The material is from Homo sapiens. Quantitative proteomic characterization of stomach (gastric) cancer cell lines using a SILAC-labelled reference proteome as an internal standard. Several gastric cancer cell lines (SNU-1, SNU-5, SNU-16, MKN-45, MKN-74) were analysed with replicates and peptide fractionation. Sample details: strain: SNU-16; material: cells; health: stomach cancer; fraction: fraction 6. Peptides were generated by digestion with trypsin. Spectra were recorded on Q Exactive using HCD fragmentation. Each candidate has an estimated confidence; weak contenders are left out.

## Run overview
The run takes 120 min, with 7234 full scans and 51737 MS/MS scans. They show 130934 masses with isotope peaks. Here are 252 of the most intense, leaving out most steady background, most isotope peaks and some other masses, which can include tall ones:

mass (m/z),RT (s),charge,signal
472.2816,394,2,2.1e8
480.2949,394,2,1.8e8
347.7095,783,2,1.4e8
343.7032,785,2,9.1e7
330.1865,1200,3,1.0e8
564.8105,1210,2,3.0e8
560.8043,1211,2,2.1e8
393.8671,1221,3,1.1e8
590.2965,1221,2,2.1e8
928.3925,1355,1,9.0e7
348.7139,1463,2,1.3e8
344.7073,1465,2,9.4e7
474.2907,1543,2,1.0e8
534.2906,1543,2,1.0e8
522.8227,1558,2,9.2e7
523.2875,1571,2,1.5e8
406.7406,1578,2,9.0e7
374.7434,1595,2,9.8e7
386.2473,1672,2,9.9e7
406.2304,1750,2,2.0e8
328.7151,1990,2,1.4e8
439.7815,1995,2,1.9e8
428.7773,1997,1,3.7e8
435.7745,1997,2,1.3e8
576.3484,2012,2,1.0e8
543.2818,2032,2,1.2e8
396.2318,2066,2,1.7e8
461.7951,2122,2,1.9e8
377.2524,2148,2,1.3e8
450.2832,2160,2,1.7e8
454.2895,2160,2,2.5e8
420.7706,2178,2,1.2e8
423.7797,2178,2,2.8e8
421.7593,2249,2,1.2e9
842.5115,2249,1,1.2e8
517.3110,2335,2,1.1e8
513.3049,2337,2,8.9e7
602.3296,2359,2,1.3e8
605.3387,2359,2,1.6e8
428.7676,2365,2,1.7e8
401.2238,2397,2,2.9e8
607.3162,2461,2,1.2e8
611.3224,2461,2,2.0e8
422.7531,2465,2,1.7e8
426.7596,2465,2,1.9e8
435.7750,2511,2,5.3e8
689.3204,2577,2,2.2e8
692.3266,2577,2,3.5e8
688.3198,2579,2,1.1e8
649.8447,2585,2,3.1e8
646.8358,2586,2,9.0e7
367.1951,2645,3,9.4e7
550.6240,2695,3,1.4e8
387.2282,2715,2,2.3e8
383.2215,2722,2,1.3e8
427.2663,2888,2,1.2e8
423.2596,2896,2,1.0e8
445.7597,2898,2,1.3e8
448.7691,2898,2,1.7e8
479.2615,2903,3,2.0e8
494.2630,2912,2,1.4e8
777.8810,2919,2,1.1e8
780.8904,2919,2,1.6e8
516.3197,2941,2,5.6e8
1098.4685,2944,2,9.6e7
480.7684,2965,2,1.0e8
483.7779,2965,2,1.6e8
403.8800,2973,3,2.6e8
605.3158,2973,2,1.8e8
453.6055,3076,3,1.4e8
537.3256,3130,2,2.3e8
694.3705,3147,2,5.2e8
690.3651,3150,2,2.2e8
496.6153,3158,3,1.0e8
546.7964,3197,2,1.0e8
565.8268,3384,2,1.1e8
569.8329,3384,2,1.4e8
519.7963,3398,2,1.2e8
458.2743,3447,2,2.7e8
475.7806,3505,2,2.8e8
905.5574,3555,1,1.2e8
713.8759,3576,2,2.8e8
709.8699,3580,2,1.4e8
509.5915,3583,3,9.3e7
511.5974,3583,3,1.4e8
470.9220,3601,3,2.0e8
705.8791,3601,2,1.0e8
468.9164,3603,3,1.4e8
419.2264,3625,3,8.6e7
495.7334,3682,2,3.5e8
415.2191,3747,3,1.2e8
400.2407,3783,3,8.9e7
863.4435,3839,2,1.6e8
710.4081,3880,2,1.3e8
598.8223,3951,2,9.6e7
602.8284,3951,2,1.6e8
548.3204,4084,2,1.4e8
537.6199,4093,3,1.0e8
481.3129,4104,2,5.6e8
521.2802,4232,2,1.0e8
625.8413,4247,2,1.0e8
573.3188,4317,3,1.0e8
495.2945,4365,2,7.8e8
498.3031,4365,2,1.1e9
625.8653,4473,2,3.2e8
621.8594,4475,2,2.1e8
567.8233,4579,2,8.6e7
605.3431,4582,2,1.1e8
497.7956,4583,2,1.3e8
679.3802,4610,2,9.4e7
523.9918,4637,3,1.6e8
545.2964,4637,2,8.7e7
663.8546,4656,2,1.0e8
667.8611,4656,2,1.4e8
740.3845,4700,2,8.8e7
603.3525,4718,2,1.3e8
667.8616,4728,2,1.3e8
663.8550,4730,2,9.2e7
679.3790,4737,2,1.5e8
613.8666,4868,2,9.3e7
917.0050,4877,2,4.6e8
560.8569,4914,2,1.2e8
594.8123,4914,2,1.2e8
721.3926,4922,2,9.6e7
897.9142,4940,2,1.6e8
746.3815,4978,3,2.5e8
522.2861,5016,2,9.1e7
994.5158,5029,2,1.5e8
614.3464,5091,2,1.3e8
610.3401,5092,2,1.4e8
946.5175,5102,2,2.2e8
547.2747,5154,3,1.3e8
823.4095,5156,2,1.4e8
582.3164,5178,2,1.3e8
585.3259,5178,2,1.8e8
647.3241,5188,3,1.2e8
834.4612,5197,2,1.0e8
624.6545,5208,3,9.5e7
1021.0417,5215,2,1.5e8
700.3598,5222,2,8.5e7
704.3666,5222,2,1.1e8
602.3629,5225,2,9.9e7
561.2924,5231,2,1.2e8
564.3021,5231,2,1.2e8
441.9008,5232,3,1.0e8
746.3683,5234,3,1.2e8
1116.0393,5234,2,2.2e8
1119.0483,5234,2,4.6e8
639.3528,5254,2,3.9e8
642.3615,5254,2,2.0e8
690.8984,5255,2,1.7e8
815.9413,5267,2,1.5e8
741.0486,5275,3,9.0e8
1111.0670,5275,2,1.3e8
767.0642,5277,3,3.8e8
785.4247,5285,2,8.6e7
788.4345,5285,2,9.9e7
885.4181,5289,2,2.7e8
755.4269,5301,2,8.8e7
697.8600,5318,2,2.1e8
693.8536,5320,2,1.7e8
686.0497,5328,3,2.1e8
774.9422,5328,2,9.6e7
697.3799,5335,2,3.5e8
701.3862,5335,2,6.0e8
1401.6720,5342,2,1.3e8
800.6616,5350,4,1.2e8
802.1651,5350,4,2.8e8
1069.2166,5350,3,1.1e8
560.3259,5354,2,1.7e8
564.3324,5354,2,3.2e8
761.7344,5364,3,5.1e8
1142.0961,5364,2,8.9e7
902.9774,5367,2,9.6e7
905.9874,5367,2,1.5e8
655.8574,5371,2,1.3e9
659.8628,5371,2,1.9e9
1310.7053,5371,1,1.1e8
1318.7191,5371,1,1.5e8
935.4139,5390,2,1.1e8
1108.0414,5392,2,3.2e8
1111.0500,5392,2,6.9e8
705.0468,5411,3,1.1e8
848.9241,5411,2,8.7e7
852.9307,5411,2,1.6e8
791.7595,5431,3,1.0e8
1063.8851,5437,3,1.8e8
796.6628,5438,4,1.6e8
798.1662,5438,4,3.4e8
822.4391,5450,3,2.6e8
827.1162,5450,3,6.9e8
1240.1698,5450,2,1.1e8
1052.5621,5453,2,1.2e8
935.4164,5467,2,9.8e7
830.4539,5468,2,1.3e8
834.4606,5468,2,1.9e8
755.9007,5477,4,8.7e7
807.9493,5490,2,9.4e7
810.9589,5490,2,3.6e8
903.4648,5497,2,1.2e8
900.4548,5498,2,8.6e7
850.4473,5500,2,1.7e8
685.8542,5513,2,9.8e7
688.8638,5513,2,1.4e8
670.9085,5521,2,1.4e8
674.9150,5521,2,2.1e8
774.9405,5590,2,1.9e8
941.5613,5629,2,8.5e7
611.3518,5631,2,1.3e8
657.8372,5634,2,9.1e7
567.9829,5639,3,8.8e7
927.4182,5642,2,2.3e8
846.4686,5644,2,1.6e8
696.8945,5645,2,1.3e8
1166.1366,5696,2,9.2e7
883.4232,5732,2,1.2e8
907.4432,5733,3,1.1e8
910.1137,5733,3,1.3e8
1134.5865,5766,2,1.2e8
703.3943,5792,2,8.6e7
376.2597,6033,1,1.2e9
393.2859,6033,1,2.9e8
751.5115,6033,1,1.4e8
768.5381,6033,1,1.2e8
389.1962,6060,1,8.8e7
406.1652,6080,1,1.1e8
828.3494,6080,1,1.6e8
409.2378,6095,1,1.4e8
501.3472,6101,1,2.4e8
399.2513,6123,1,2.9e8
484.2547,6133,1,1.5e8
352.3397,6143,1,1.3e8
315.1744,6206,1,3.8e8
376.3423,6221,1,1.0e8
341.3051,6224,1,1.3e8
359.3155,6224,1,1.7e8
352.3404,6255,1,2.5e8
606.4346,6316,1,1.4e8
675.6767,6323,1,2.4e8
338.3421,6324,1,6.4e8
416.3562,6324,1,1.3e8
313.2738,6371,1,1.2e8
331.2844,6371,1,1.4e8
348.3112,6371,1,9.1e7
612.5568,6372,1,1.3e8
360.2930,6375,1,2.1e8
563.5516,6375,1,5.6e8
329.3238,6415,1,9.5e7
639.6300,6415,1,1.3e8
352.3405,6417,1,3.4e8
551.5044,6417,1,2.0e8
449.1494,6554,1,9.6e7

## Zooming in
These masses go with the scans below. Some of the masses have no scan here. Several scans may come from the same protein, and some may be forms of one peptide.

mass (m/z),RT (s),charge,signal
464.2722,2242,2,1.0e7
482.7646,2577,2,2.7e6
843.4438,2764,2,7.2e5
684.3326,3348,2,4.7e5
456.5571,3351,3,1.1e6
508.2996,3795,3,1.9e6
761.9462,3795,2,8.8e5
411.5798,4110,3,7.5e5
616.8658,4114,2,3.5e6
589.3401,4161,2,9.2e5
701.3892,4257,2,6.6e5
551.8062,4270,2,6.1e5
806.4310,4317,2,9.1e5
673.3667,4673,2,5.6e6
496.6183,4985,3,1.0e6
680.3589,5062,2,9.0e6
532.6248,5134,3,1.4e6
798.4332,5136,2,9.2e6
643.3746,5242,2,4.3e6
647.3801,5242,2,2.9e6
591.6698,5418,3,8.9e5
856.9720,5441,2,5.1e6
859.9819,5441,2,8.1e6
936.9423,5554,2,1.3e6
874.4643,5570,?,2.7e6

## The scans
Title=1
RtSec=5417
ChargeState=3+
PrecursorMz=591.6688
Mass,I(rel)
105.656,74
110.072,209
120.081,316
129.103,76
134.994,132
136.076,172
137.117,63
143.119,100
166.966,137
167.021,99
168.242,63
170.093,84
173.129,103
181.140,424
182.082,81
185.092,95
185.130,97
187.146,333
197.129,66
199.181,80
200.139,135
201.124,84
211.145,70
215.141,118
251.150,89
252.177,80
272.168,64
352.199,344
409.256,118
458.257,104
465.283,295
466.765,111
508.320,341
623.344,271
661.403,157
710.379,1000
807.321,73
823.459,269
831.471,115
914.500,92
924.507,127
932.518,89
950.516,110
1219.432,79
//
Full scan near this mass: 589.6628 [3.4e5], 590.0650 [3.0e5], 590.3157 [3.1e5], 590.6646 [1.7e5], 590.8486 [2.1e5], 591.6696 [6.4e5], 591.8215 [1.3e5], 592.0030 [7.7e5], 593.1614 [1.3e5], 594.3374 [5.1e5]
Best candidate: TLHLPVSTTLSDVLDR(+6.02) - 99%
Annotated peaks:
* 181.140 = y1
* 409.256 = y3
* 508.320 = y4
* 623.344 = y5
* 710.379 = y6
* 823.459 = y7
* 924.507 = y8
* 215.141 = b2
* 352.199 = b3
* 465.283 = b4
* 661.403 = b6
* 950.516 = b9
* 197.129 = b2-H2O
* 831.471 = b8-H2O
* 932.518 = b9-H2O
* 466.765 = b9-H2O++
* 187.146 = a2
* 173.129 = int(LS-CO)
* 201.124 = int(LS)
* 211.145 = int(LP)
* 251.150 = int(LH)
* 110.072 = imm H

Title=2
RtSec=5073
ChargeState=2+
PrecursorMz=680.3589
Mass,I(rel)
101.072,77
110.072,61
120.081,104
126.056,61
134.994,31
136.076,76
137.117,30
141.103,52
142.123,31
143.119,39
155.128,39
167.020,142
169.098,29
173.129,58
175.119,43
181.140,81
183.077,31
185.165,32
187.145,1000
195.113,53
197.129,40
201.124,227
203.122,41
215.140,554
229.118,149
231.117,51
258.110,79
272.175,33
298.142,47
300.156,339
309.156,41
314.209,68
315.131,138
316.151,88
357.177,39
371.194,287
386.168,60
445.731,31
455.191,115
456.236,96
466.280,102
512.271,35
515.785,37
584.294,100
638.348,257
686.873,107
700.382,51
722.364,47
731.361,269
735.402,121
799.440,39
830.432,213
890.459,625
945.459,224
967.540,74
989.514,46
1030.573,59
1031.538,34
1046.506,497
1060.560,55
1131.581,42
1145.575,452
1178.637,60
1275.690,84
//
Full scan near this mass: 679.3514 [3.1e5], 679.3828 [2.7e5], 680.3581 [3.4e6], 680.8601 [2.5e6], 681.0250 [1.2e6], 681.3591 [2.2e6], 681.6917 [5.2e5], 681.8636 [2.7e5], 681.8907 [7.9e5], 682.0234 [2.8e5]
Best candidate: TIVTDVFQGSMR(+6.02) - 99%
Annotated peaks:
* 181.140 = y1
* 456.236 = y4
* 584.294 = y5
* 731.361 = y6
* 830.432 = y7
* 945.459 = y8
* 1046.506 = y9
* 1145.575 = y10
* 215.140 = b2
* 314.209 = b3
* 357.177 = y6-H2O++
* 197.129 = b2-H2O
* 512.271 = b5-H2O
* 187.145 = a2
* 173.129 = int(VT-CO)
* 201.124 = int(VT)
* 298.142 = int(VTD-H2O)
* 316.151 = int(VTD)
* 101.072 = imm Q
* 120.081 = imm F

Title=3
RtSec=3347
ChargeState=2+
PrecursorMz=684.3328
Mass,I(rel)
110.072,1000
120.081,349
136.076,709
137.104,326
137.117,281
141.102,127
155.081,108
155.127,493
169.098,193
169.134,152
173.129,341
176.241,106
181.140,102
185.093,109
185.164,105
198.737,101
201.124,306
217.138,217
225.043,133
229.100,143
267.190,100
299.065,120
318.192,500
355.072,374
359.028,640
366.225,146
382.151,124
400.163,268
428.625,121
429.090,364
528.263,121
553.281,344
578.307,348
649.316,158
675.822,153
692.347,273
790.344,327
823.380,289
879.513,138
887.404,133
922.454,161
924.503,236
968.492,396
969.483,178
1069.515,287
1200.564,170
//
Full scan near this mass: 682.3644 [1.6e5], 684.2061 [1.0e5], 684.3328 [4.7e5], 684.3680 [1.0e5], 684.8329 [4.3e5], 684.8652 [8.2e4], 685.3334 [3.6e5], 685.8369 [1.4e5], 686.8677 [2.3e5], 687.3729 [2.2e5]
Best candidate: FDHYLNPYYK(+8.01) - 99%
Annotated peaks:
* 155.127 = y1
* 318.192 = y2
* 578.307 = y4
* 692.347 = y5
* 968.492 = y7
* 553.281 = y8++
* 400.163 = b3
* 790.344 = b6
* 887.404 = b7
* 137.117 = y1-H2O
* 382.151 = b3-H2O
* 675.822 = precursor-NH3++
* 110.072 = imm H
* 120.081 = imm F
* 136.076 = imm Y

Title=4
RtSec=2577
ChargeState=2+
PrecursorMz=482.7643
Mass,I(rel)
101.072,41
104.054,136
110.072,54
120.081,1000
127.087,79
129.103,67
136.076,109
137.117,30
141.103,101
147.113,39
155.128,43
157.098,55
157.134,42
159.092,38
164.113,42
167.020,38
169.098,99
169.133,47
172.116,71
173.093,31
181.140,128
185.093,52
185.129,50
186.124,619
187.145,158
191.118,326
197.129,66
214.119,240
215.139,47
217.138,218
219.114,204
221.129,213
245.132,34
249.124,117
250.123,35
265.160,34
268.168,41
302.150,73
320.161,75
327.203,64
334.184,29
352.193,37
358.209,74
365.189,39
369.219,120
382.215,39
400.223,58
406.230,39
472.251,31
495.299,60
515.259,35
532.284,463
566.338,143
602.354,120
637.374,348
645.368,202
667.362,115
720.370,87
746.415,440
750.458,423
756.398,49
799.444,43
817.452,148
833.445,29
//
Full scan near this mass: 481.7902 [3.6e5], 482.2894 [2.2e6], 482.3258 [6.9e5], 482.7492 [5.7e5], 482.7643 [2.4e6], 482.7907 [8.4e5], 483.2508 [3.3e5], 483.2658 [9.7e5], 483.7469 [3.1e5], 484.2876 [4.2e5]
Best candidate: FATLYSTR(+6.02) - 99%
Annotated peaks:
* 181.140 = y1
* 369.219 = y3
* 532.284 = y4
* 645.368 = y5
* 746.415 = y6
* 817.452 = y7
* 219.114 = b2
* 320.161 = b3
* 164.113 = y1-NH3
* 265.160 = y2-NH3
* 352.193 = y3-NH3
* 515.259 = y4-NH3
* 799.444 = y7-H2O
* 400.223 = y7-H2O++
* 302.150 = b3-H2O
* 191.118 = a2
* 173.093 = int(AT)
* 187.145 = int(TL-CO)
* 197.129 = int(TL-H2O)
* 215.139 = int(TL)
* 120.081 = imm F
* 136.076 = imm Y

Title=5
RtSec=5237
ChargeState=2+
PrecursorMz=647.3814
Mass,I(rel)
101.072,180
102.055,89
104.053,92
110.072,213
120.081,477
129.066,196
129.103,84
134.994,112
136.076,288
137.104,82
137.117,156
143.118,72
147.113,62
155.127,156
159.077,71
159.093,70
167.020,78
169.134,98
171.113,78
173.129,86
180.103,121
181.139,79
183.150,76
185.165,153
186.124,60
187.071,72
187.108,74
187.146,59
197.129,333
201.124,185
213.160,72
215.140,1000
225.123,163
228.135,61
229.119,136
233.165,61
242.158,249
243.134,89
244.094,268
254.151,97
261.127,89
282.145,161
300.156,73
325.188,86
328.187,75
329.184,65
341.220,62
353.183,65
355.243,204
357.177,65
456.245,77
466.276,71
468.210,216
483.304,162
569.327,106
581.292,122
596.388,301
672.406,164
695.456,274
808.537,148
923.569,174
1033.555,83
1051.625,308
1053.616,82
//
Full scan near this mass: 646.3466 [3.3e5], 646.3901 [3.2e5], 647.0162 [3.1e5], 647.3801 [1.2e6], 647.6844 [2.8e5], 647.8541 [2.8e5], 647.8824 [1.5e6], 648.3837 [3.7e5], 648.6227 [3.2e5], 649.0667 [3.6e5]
Best candidate: EIGADLVLQISK(+8.01) - 99%
Annotated peaks:
* 155.127 = y1
* 242.158 = y2
* 355.243 = y3
* 483.304 = y4
* 596.388 = y5
* 695.456 = y6
* 808.537 = y7
* 923.569 = y8
* 1051.625 = y10
* 243.134 = b2
* 300.156 = b3
* 137.117 = y1-H2O
* 466.276 = y4-NH3
* 225.123 = b2-H2O
* 282.145 = b3-H2O
* 353.183 = b4-H2O
* 468.210 = b5-H2O
* 581.292 = b6-H2O
* 102.055 = a1
* 215.140 = a2
* 129.066 = int(GA)
* 143.118 = int(IG-CO)
* 159.077 = int(AD-CO)
* 171.113 = int(IG)
* 173.129 = int(IS-CO)
* 185.165 = int(LV-CO)
* 187.071 = int(AD)
* 201.124 = int(IS)
* 213.160 = int(LV)
* 229.119 = int(DL)
* 244.094 = int(GAD)
* 328.187 = int(DLV)
* 329.184 = int(QIS)
* 341.220 = int(VLQ)
* 357.177 = int(IGAD)
* 101.072 = imm Q

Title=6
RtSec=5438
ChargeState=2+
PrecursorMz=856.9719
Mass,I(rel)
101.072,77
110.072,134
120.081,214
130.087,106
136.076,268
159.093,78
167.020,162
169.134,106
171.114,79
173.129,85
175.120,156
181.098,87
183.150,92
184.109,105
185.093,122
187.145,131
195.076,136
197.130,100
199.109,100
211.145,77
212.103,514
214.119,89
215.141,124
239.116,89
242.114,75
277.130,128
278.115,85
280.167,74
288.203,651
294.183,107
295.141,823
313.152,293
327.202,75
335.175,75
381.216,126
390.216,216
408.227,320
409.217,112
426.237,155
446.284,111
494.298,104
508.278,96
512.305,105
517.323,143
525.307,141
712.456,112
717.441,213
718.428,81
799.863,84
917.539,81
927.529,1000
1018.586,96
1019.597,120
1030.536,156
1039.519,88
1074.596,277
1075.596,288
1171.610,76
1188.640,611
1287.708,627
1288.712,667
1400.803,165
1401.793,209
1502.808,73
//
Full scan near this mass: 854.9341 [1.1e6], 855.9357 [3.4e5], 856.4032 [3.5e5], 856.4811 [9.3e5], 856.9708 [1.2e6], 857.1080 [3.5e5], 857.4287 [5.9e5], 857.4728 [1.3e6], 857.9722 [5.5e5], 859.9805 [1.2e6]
Best candidate: NPTIVNFPITNVDLR - 99%
Annotated peaks:
* 175.120 = y1
* 288.203 = y2
* 927.529 = y8
* 1074.596 = y9
* 1188.640 = y10
* 1287.708 = y11
* 1400.803 = y12
* 212.103 = b2
* 313.152 = b3
* 426.237 = b4
* 525.307 = b5
* 1171.610 = y10-NH3
* 195.076 = b2-NH3
* 295.141 = b3-H2O
* 408.227 = b4-H2O
* 508.278 = b5-NH3
* 184.109 = a2
* 171.114 = int(PT-CO)
* 181.098 = int(PT-H2O)
* 183.150 = int(PI-CO)
* 187.145 = int(TI-CO)
* 197.130 = int(TI-H2O)
* 199.109 = int(PT)
* 211.145 = int(PI)
* 214.119 = int(VN)
* 215.141 = int(TI)
* 327.202 = int(IVN)
* 120.081 = imm F
* 1075.596 = y9 isotope
* 1288.712 = y11 isotope

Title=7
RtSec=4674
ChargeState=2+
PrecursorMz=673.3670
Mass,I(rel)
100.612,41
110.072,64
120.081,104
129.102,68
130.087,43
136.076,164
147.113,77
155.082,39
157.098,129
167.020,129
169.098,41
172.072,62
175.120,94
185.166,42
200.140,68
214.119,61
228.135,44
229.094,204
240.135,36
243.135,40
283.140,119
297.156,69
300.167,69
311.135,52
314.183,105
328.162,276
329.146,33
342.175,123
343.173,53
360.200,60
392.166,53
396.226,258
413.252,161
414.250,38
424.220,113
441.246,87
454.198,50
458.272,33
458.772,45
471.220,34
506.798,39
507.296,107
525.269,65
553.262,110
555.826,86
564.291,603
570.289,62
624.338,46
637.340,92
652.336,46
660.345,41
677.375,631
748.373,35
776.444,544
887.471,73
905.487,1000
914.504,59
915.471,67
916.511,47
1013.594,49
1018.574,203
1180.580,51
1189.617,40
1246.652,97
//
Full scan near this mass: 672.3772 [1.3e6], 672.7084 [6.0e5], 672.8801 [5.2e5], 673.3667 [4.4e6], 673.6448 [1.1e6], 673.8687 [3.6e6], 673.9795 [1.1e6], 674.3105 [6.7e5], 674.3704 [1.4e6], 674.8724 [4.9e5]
Best candidate: VGGNIEVLGFNAR - 99%
Annotated peaks:
* 175.120 = y1
* 360.200 = y3
* 564.291 = y5
* 677.375 = y6
* 776.444 = y7
* 905.487 = y8
* 1018.574 = y9
* 1246.652 = y12
* 157.098 = b2
* 214.119 = b3
* 328.162 = b4
* 441.246 = b5
* 570.289 = b6
* 343.173 = y3-NH3
* 660.345 = y6-NH3
* 887.471 = y8-H2O
* 311.135 = b4-NH3
* 424.220 = b5-NH3
* 553.262 = b6-NH3
* 652.336 = b7-NH3
* 129.102 = a2
* 300.167 = a4
* 413.252 = a5
* 172.072 = int(GN)
* 200.140 = int(NI-CO)
* 228.135 = int(NI)
* 229.094 = int(GGN)
* 243.135 = int(IE)
* 120.081 = imm F

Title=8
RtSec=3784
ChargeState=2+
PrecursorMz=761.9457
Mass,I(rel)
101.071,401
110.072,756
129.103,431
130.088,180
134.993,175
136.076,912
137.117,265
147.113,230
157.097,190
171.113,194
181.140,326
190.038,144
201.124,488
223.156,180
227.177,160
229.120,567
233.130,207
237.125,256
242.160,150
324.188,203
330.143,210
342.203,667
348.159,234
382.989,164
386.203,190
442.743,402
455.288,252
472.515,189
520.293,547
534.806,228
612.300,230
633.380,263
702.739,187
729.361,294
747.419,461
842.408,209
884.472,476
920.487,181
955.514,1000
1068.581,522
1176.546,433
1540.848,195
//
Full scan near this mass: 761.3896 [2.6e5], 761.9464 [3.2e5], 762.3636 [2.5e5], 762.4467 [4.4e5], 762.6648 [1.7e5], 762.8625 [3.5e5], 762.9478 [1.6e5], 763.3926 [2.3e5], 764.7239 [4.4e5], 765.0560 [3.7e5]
Best candidate: EVLLLAHNLPQNR(+6.02) - 99%
Annotated peaks:
* 181.140 = y1
* 520.293 = y4
* 633.380 = y5
* 747.419 = y6
* 884.472 = y7
* 442.743 = y7++
* 955.514 = y8
* 534.806 = y9++
* 229.120 = b2
* 342.203 = b3
* 455.288 = b4
* 324.188 = b3-H2O
* 201.124 = a2
* 227.177 = int(LL)
* 101.071 = imm Q
* 110.072 = imm H

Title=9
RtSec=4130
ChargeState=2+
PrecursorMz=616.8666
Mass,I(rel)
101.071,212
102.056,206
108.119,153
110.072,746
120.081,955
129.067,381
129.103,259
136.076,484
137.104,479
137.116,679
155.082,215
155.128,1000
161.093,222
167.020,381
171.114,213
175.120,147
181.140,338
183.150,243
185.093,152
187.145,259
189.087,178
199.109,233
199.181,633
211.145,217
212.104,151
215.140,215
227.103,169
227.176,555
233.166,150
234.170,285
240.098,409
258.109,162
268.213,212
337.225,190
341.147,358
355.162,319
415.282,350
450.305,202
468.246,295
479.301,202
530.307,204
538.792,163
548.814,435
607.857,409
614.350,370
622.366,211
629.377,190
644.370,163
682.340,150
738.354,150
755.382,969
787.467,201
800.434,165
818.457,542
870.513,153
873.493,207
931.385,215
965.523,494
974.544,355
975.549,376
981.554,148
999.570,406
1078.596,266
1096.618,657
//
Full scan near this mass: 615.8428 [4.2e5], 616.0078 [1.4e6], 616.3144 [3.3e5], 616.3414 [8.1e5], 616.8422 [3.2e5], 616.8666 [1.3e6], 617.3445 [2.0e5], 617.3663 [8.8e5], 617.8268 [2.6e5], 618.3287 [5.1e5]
Best candidate: K(+8.01)PEQIVDFLK(+8.01) - 99%
Annotated peaks:
* 155.128 = y1
* 268.213 = y2
* 415.282 = y3
* 530.307 = y4
* 629.377 = y5
* 870.513 = y7
* 999.570 = y8
* 1096.618 = y9
* 548.814 = y9++
* 234.170 = b2
* 818.457 = b7
* 965.523 = b8
* 1078.596 = b9
* 137.116 = y1-H2O
* 981.554 = y8-H2O
* 800.434 = b7-H2O
* 607.857 = precursor-H2O++
* 355.162 = int(PEQ)
* 468.246 = int(PEQI)
* 682.340 = int(PEQIVD)
* 101.071 = imm Q
* 102.056 = imm E
* 120.081 = imm F

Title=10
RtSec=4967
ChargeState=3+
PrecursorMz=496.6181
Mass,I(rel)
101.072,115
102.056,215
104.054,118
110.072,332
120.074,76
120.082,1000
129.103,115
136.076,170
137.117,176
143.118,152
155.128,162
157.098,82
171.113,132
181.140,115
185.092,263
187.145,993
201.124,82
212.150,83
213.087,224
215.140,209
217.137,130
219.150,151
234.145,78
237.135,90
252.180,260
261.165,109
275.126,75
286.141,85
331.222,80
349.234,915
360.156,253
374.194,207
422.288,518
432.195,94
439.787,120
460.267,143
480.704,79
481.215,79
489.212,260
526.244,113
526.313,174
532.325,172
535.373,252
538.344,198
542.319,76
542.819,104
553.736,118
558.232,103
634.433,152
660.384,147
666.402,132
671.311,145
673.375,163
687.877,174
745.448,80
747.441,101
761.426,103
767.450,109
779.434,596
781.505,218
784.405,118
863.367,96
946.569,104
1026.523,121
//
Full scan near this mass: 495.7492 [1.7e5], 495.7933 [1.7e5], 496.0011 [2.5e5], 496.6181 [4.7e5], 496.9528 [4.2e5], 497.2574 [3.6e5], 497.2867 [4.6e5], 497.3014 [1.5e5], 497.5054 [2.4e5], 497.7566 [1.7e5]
Best candidate: LGSFHELLLEPPK(+8.01) - 99%
Annotated peaks:
* 155.128 = y1
* 252.180 = y2
* 349.234 = y3
* 946.569 = y8
* 542.319 = y9++
* 687.877 = y12++
* 171.113 = b2
* 671.311 = b6
* 784.405 = b7
* 137.117 = y1-H2O
* 331.222 = y3-H2O
* 460.267 = y4-H2O
* 143.118 = a2
* 102.056 = imm E
* 110.072 = imm H
* 120.082 = imm F

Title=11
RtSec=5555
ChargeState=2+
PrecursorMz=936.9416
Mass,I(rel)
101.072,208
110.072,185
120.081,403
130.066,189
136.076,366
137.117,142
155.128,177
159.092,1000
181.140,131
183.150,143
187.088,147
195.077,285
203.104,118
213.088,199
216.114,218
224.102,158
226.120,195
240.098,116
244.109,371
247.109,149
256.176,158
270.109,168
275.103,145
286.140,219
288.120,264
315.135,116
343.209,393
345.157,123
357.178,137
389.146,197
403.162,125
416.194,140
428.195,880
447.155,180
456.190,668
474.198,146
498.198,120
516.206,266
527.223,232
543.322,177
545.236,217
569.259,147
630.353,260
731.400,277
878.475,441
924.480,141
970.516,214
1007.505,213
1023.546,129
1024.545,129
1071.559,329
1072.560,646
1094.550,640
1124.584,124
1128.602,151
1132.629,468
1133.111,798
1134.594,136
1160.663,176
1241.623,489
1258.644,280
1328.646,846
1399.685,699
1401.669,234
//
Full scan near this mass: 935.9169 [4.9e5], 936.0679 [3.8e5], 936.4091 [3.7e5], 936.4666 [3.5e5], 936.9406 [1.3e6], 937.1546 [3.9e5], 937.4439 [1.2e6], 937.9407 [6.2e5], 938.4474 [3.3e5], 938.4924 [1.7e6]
Best candidate: ETGWASFSEFTSSLSTK(+8.01) - 99%
Annotated peaks:
* 155.128 = y1
* 256.176 = y2
* 343.209 = y3
* 543.322 = y5
* 630.353 = y6
* 731.400 = y7
* 878.475 = y8
* 1007.505 = y9
* 1094.550 = y10
* 1241.623 = y11
* 1328.646 = y12
* 1399.685 = y13
* 288.120 = b3
* 474.198 = b4
* 545.236 = b5
* 137.117 = y1-H2O
* 213.088 = b2-H2O
* 270.109 = b3-H2O
* 456.190 = b4-H2O
* 527.223 = b5-H2O
* 203.104 = a2
* 216.114 = int(GW-CO)
* 244.109 = int(GW)
* 345.157 = int(TGW)
* 416.194 = int(TGWA)
* 120.081 = imm F
* 159.092 = imm W

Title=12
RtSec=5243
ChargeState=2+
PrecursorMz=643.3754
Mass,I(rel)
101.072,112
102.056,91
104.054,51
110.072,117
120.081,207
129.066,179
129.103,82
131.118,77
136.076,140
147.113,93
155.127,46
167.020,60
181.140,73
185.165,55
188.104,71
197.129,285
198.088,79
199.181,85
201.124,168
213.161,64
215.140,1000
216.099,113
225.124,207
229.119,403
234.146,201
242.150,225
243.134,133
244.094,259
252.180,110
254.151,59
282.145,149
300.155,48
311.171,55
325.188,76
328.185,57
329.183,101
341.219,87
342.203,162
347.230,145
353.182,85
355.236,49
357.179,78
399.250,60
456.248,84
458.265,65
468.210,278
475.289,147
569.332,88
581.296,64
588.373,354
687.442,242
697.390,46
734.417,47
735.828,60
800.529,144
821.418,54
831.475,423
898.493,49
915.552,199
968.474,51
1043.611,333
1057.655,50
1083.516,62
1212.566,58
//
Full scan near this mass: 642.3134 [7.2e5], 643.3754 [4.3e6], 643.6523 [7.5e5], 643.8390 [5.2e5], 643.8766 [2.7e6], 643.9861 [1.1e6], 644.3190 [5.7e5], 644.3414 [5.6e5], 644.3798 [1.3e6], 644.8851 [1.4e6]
Against scan 5, this peptide measures about 8.01 Da lighter. The peaks in common include that scan's b2 and b3. Shifted by that mass: that scan's y1 to 147.113, y2 to 234.146, y3 to 347.230, y4 to 475.289, y5 to 588.373.
Best candidate: EIGADLVLQISK - 99%
Annotated peaks:
* 147.113 = y1
* 234.146 = y2
* 347.230 = y3
* 475.289 = y4
* 588.373 = y5
* 687.442 = y6
* 800.529 = y7
* 915.552 = y8
* 1043.611 = y10
* 243.134 = b2
* 300.155 = b3
* 129.103 = y1-H2O
* 458.265 = y4-NH3
* 225.124 = b2-H2O
* 282.145 = b3-H2O
* 353.182 = b4-H2O
* 468.210 = b5-H2O
* 581.296 = b6-H2O
* 102.056 = a1
* 215.140 = a2
* 129.066 = int(GA)
* 185.165 = int(LV-CO)
* 201.124 = int(IS)
* 213.161 = int(LV)
* 229.119 = int(DL)
* 242.150 = int(LQ)
* 244.094 = int(GAD)
* 311.171 = int(QIS-H2O)
* 328.185 = int(DLV)
* 329.183 = int(QIS)
* 341.219 = int(VLQ)
* 355.236 = int(LQI)
* 357.179 = int(IGAD)
* 101.072 = imm Q

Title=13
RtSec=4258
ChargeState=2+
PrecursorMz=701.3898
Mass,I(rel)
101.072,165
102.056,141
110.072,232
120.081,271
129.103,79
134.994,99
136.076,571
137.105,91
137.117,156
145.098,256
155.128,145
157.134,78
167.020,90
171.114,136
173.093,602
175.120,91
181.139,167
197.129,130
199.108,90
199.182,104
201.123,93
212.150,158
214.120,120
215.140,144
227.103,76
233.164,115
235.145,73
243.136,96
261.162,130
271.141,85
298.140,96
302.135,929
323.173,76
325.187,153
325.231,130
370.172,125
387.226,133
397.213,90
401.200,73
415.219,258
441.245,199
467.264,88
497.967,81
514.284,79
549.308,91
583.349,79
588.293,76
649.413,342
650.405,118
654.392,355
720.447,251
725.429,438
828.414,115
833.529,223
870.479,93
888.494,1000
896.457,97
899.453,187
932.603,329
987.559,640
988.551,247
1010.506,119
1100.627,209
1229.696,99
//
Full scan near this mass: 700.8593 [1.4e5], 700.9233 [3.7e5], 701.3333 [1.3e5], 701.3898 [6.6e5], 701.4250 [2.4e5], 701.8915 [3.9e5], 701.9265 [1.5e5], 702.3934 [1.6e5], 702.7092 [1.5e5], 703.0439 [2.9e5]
Best candidate: TAEIVYAATTSLR(+6.02) - 99%
Annotated peaks:
* 181.139 = y1
* 583.349 = y5
* 654.392 = y6
* 725.429 = y7
* 888.494 = y8
* 987.559 = y9
* 1100.627 = y10
* 1229.696 = y11
* 173.093 = b2
* 302.135 = b3
* 415.219 = b4
* 514.284 = b5
* 870.479 = y8-H2O
* 397.213 = b4-H2O
* 145.098 = a2
* 387.226 = a4
* 201.123 = int(SL)
* 215.140 = int(EI-CO)
* 243.136 = int(EI)
* 102.056 = imm E
* 136.076 = imm Y

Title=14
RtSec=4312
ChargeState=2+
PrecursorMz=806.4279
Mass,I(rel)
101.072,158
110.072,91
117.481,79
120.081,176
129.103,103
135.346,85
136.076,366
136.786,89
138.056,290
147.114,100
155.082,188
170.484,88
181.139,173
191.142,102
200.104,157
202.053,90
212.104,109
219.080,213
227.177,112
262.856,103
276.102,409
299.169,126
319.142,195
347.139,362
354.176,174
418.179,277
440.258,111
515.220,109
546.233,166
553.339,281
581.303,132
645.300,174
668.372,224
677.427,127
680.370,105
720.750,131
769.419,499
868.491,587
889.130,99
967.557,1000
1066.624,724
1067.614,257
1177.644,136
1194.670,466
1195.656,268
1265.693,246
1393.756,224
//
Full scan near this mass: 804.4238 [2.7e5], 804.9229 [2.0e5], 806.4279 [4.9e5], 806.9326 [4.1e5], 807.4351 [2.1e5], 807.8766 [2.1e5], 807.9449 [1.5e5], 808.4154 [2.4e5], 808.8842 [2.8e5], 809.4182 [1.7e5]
Best candidate: AM(+15.99)GAAQVVVTDLSATR(+6.02) - 99%
Annotated peaks:
* 181.139 = y1
* 440.258 = y4
* 553.339 = y5
* 668.372 = y6
* 769.419 = y7
* 868.491 = y8
* 967.557 = y9
* 1066.624 = y10
* 1194.670 = y11
* 1265.693 = y12
* 1393.756 = y14
* 219.080 = b2
* 276.102 = b3
* 347.139 = b4
* 418.179 = b5
* 546.233 = b6
* 645.300 = b7
* 1177.644 = y11-NH3
* 155.082 = b2-CH4SO
* 212.104 = b3-CH4SO
* 354.176 = b5-CH4SO
* 581.303 = b7-CH4SO
* 680.370 = b8-CH4SO
* 319.142 = a4
* 200.104 = int(AQ)
* 101.072 = imm Q

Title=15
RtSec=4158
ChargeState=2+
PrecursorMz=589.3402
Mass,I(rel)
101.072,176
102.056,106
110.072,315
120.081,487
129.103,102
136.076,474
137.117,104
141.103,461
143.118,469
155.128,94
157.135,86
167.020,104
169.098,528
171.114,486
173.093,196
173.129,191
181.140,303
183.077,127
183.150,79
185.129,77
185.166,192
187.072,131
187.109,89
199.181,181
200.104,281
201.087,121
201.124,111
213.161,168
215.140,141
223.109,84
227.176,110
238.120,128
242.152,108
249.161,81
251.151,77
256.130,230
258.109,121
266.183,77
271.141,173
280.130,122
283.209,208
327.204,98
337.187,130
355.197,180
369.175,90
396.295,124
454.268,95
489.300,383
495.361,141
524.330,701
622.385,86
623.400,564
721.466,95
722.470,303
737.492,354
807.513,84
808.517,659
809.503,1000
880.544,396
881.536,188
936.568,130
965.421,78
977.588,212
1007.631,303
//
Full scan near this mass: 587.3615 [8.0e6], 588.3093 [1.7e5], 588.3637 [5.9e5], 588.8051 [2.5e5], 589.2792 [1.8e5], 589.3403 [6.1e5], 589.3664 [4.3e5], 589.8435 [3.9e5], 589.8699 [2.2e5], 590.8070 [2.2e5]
Best candidate: EAPASVVPFVR(+6.02) - 99%
Annotated peaks:
* 181.140 = y1
* 524.330 = y4
* 623.400 = y5
* 722.470 = y6
* 809.503 = y7
* 880.544 = y8
* 977.588 = y9
* 489.300 = y9++
* 201.087 = b2
* 369.175 = b4
* 183.077 = b2-H2O
* 280.130 = b3-H2O
* 102.056 = a1
* 173.093 = a2
* 238.120 = int(PAS-H2O)
* 256.130 = int(PAS)
* 355.197 = int(PASV)
* 454.268 = int(PASVV)
* 120.081 = imm F

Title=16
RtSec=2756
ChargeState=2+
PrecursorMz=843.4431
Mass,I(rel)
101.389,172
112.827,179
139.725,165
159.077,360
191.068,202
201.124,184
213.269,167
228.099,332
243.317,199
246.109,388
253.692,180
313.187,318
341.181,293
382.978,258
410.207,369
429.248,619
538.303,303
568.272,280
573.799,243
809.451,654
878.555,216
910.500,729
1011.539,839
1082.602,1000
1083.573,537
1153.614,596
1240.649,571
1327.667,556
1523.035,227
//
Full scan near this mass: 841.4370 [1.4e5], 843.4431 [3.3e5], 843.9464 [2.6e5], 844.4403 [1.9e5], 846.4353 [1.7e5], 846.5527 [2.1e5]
Best candidate: SASLSSAATTGLTTQQR(+6.02) - 99%
Annotated peaks:
* 538.303 = y4
* 809.451 = y7
* 910.500 = y8
* 1011.539 = y9
* 1082.602 = y10
* 1153.614 = y11
* 1240.649 = y12
* 1327.667 = y13
* 159.077 = b2
* 246.109 = b3
* 228.099 = b3-H2O
* 341.181 = b4-H2O
* 201.124 = int(SL)

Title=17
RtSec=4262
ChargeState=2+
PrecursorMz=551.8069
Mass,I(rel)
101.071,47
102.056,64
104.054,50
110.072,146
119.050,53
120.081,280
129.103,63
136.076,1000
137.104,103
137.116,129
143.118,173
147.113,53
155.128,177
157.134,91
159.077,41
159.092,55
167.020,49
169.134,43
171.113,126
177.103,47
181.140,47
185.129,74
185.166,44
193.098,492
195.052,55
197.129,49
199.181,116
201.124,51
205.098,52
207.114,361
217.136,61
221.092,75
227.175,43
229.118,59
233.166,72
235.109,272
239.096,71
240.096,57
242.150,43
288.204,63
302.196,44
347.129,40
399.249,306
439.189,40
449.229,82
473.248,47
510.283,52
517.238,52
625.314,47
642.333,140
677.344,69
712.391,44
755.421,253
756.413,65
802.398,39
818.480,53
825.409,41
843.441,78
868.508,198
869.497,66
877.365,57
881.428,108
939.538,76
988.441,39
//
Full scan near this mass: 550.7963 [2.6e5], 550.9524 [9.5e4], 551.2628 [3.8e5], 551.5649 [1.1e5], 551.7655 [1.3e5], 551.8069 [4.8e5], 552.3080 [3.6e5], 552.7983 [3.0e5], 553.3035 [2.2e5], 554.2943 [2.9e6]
Best candidate: YAILNEPFK(+8.01) - 99%
Annotated peaks:
* 155.128 = y1
* 302.196 = y2
* 399.249 = y3
* 642.333 = y5
* 755.421 = y6
* 868.508 = y7
* 939.538 = y8
* 235.109 = b2
* 137.116 = y1-H2O
* 510.283 = y4-H2O
* 625.314 = y5-NH3
* 207.114 = a2
* 157.134 = int(AI-CO)
* 185.129 = int(AI)
* 199.181 = int(IL-CO)
* 227.175 = int(IL)
* 102.056 = imm E
* 120.081 = imm F
* 136.076 = imm Y

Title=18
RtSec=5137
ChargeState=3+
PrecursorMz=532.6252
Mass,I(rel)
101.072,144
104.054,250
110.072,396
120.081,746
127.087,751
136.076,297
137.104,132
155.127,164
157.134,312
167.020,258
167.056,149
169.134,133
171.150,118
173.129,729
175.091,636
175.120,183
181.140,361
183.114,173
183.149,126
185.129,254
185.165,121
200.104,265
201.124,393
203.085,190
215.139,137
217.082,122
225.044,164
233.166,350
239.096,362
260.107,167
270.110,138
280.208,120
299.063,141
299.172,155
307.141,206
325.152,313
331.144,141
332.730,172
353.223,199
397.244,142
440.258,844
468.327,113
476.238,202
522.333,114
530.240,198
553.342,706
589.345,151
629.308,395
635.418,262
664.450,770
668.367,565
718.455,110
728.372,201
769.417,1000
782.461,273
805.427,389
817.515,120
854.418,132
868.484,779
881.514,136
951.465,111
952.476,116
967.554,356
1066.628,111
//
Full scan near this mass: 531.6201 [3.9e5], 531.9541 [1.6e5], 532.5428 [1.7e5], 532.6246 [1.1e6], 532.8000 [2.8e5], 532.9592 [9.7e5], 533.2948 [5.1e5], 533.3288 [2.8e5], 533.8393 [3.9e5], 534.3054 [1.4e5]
Against scan 14, the neutral mass is about 15.99 Da lighter. Shared peaks include that scan's y1, y4, y5, y6, y7, y8, y9 and y10. Shifted by that mass: that scan's b3 to 260.107, b4 to 331.144, b6 to 530.240, b7 to 629.308.
Best candidate: AMGAAQVVVTDLSATR(+6.02) - 99%
Annotated peaks:
* 181.140 = y1
* 353.223 = y3
* 440.258 = y4
* 553.342 = y5
* 668.367 = y6
* 769.417 = y7
* 868.484 = y8
* 967.554 = y9
* 1066.628 = y10
* 203.085 = b2
* 260.107 = b3
* 331.144 = b4
* 530.240 = b6
* 629.308 = b7
* 728.372 = b8
* 175.091 = a2
* 200.104 = int(GAA)
* 299.172 = int(AQV)
* 101.072 = imm Q
* 104.054 = imm M

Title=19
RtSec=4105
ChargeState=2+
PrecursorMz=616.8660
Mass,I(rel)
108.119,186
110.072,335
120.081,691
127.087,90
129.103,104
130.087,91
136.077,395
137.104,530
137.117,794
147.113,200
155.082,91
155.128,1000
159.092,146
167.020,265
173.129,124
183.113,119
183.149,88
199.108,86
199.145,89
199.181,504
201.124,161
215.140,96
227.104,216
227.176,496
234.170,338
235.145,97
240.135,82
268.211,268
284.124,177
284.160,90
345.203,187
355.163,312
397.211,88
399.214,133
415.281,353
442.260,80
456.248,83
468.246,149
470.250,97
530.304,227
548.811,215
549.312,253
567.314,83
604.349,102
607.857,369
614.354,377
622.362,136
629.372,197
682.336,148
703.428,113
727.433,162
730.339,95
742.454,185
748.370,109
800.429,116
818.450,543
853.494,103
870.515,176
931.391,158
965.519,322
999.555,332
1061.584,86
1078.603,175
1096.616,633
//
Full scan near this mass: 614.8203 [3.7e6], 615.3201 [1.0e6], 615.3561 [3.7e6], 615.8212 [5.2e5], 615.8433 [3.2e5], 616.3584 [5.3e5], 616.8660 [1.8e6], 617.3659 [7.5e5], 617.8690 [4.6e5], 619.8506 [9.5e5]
Same precursor as scan 9 and at about the same time. Shared peaks include that scan's y2, y3, y4, y5, y7, y8, y9 and y9++.
Best candidate: K(+8.01)PEQIVDFLK(+8.01) - 99%
Annotated peaks:
* 155.128 = y1
* 268.211 = y2
* 415.281 = y3
* 530.304 = y4
* 629.372 = y5
* 742.454 = y6
* 870.515 = y7
* 999.555 = y8
* 1096.616 = y9
* 548.811 = y9++
* 234.170 = b2
* 604.349 = b5
* 703.428 = b6
* 818.450 = b7
* 965.519 = b8
* 1078.603 = b9
* 137.117 = y1-H2O
* 853.494 = y7-NH3
* 345.203 = b3-H2O
* 800.429 = b7-H2O
* 1061.584 = b9-NH3
* 607.857 = precursor-H2O++
* 199.108 = int(PE-CO)
* 227.104 = int(PE)
* 355.163 = int(PEQ)
* 456.248 = int(QIVD)
* 468.246 = int(PEQI)
* 567.314 = int(PEQIV)
* 120.081 = imm F
* 549.312 = y9++ isotope

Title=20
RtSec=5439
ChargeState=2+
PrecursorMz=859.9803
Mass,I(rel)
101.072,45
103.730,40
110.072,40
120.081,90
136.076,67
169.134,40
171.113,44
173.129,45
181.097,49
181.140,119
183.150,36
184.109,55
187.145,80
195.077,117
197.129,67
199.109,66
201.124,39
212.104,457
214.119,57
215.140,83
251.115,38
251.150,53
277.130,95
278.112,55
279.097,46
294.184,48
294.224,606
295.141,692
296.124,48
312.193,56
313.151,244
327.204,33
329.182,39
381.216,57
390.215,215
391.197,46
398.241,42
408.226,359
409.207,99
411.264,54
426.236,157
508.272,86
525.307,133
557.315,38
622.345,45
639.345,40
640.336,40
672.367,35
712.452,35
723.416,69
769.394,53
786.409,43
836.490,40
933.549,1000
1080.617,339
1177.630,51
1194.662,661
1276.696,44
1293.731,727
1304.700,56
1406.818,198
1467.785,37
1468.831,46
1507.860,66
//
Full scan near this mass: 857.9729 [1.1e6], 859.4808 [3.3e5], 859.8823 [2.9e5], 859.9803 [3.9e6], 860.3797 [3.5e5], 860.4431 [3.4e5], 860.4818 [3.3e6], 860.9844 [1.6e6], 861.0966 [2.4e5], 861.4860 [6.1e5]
Compared with scan 6, this peptide measures about 6.02 Da heavier. Shared peaks include that scan's b2, b3, b4 and b5. Moved by the same mass: that scan's y1 to 181.140, y2 to 294.224, y8 to 933.549, y9 to 1080.617, y10 to 1194.662.
Best candidate: NPTIVNFPITNVDLR(+6.02) - 99%
Annotated peaks:
* 181.140 = y1
* 294.224 = y2
* 723.416 = y6
* 836.490 = y7
* 933.549 = y8
* 1080.617 = y9
* 1194.662 = y10
* 1293.731 = y11
* 1406.818 = y12
* 1507.860 = y13
* 212.104 = b2
* 313.151 = b3
* 426.236 = b4
* 525.307 = b5
* 639.345 = b6
* 1177.630 = y10-NH3
* 1276.696 = y11-NH3
* 195.077 = b2-NH3
* 295.141 = b3-H2O
* 296.124 = b3-NH3
* 408.226 = b4-H2O
* 409.207 = b4-NH3
* 769.394 = b7-NH3
* 184.109 = a2
* 398.241 = a4
* 171.113 = int(PT-CO)
* 181.097 = int(PT-H2O)
* 187.145 = int(TI-CO)
* 197.129 = int(TI-H2O)
* 199.109 = int(PT)
* 214.119 = int(VN)
* 215.140 = int(TI)
* 294.184 = int(PTI-H2O)
* 312.193 = int(PTI)
* 327.204 = int(IVN)
* 329.182 = int(ITN)
* 411.264 = int(PTIV)
* 640.336 = int(PITNVD)
* 120.081 = imm F

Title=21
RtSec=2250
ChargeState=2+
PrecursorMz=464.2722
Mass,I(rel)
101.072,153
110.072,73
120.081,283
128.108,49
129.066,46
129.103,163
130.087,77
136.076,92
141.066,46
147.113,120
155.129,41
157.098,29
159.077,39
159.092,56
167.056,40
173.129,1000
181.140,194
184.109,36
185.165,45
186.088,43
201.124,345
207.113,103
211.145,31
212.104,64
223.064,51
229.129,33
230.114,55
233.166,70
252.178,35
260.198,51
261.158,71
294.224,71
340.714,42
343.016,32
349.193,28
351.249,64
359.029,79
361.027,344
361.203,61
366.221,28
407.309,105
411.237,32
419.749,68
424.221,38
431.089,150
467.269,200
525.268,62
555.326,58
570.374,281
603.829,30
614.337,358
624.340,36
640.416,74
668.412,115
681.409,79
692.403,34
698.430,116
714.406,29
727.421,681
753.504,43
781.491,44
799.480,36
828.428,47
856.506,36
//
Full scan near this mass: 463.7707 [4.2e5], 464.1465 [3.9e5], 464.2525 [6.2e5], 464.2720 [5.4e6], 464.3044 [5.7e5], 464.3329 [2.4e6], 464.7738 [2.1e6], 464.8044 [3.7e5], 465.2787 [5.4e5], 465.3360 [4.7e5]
Best candidate: TVLFTNAR(+6.02) - 99%
Annotated peaks:
* 181.140 = y1
* 252.178 = y2
* 366.221 = y3
* 467.269 = y4
* 614.337 = y5
* 727.421 = y6
* 201.124 = b2
* 349.193 = y3-NH3
* 173.129 = a2
* 186.088 = int(NA)
* 120.081 = imm F

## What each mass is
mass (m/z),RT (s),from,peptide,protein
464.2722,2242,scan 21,TVLFTNAR(+6.02),MTREX
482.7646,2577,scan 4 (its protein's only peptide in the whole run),FATLYSTR(+6.02),ENDOD1 (rests on one peptide)
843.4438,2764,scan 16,SASLSSAATTGLTTQQR(+6.02),BIRC6
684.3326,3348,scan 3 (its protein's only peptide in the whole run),FDHYLNPYYK(+8.01),SFSWAP (rests on one peptide)
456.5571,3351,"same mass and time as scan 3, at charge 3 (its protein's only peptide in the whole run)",FDHYLNPYYK(+8.01),SFSWAP (rests on one peptide)
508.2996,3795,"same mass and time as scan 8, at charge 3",EVLLLAHNLPQNR(+6.02),CEACAM6
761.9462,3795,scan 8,EVLLLAHNLPQNR(+6.02),CEACAM6
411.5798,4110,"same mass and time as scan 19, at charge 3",K(+8.01)PEQIVDFLK(+8.01),PPP6R3
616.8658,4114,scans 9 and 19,K(+8.01)PEQIVDFLK(+8.01),PPP6R3
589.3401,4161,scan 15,EAPASVVPFVR(+6.02),USP39
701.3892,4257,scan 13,TAEIVYAATTSLR(+6.02),BIRC6
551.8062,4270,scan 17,YAILNEPFK(+8.01),CHD4
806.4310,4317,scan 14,AM(+15.99)GAAQVVVTDLSATR(+6.02),SORD
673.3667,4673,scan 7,VGGNIEVLGFNAR,CHD4 (or a close relative)
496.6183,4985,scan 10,LGSFHELLLEPPK(+8.01),PPP6R3
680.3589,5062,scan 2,TIVTDVFQGSMR(+6.02),USP39
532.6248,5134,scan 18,AMGAAQVVVTDLSATR(+6.02),SORD
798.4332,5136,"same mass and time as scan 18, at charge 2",AMGAAQVVVTDLSATR(+6.02),SORD
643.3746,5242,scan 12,EIGADLVLQISK,SORD
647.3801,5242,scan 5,EIGADLVLQISK(+8.01),SORD
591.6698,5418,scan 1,TLHLPVSTTLSDVLDR(+6.02),BIRC6
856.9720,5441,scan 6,NPTIVNFPITNVDLR,USP39
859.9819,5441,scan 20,NPTIVNFPITNVDLR(+6.02),USP39
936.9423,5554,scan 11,ETGWASFSEFTSSLSTK(+8.01),PPP6R3
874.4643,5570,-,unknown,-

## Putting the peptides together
- Scans 1, 13 and 16: 3 peptides of Dual E2 ubiquitin-conjugating enzyme/E3 ubiquitin-protein ligase BIRC6 (BIRC6, Q9NR09). These scans cover residues 3740-3756, 3857-3872 and 4484-4496 of its 4857 residues.
- Scans 2, 6, 15 and 20: 3 peptides of Ubiquitin carboxyl-terminal hydrolase 39 (USP39, Q53GS9). These scans cover residues 61-71, 343-354 and 467-481 of its 565 residues.
- Scans 5, 12, 14 and 18: 2 peptides of Sorbitol dehydrogenase (SORD, Q00796). These scans cover residues 194-209 and 215-226 of its 357 residues.
- Scans 7 and 17: 2 peptides of Chromodomain-helicase-DNA-binding protein 4 (CHD4, Q14839). These scans cover residues 1407-1419 and 1758-1766 of its 1912 residues. 1 of the peptides could also come from a close relative.
- Scans 9, 10, 11 and 19: 3 peptides of Serine/threonine-protein phosphatase 6 regulatory subunit 3 (PPP6R3, Q5H9R7). These scans cover residues 135-144, 313-325 and 717-733 of its 873 residues.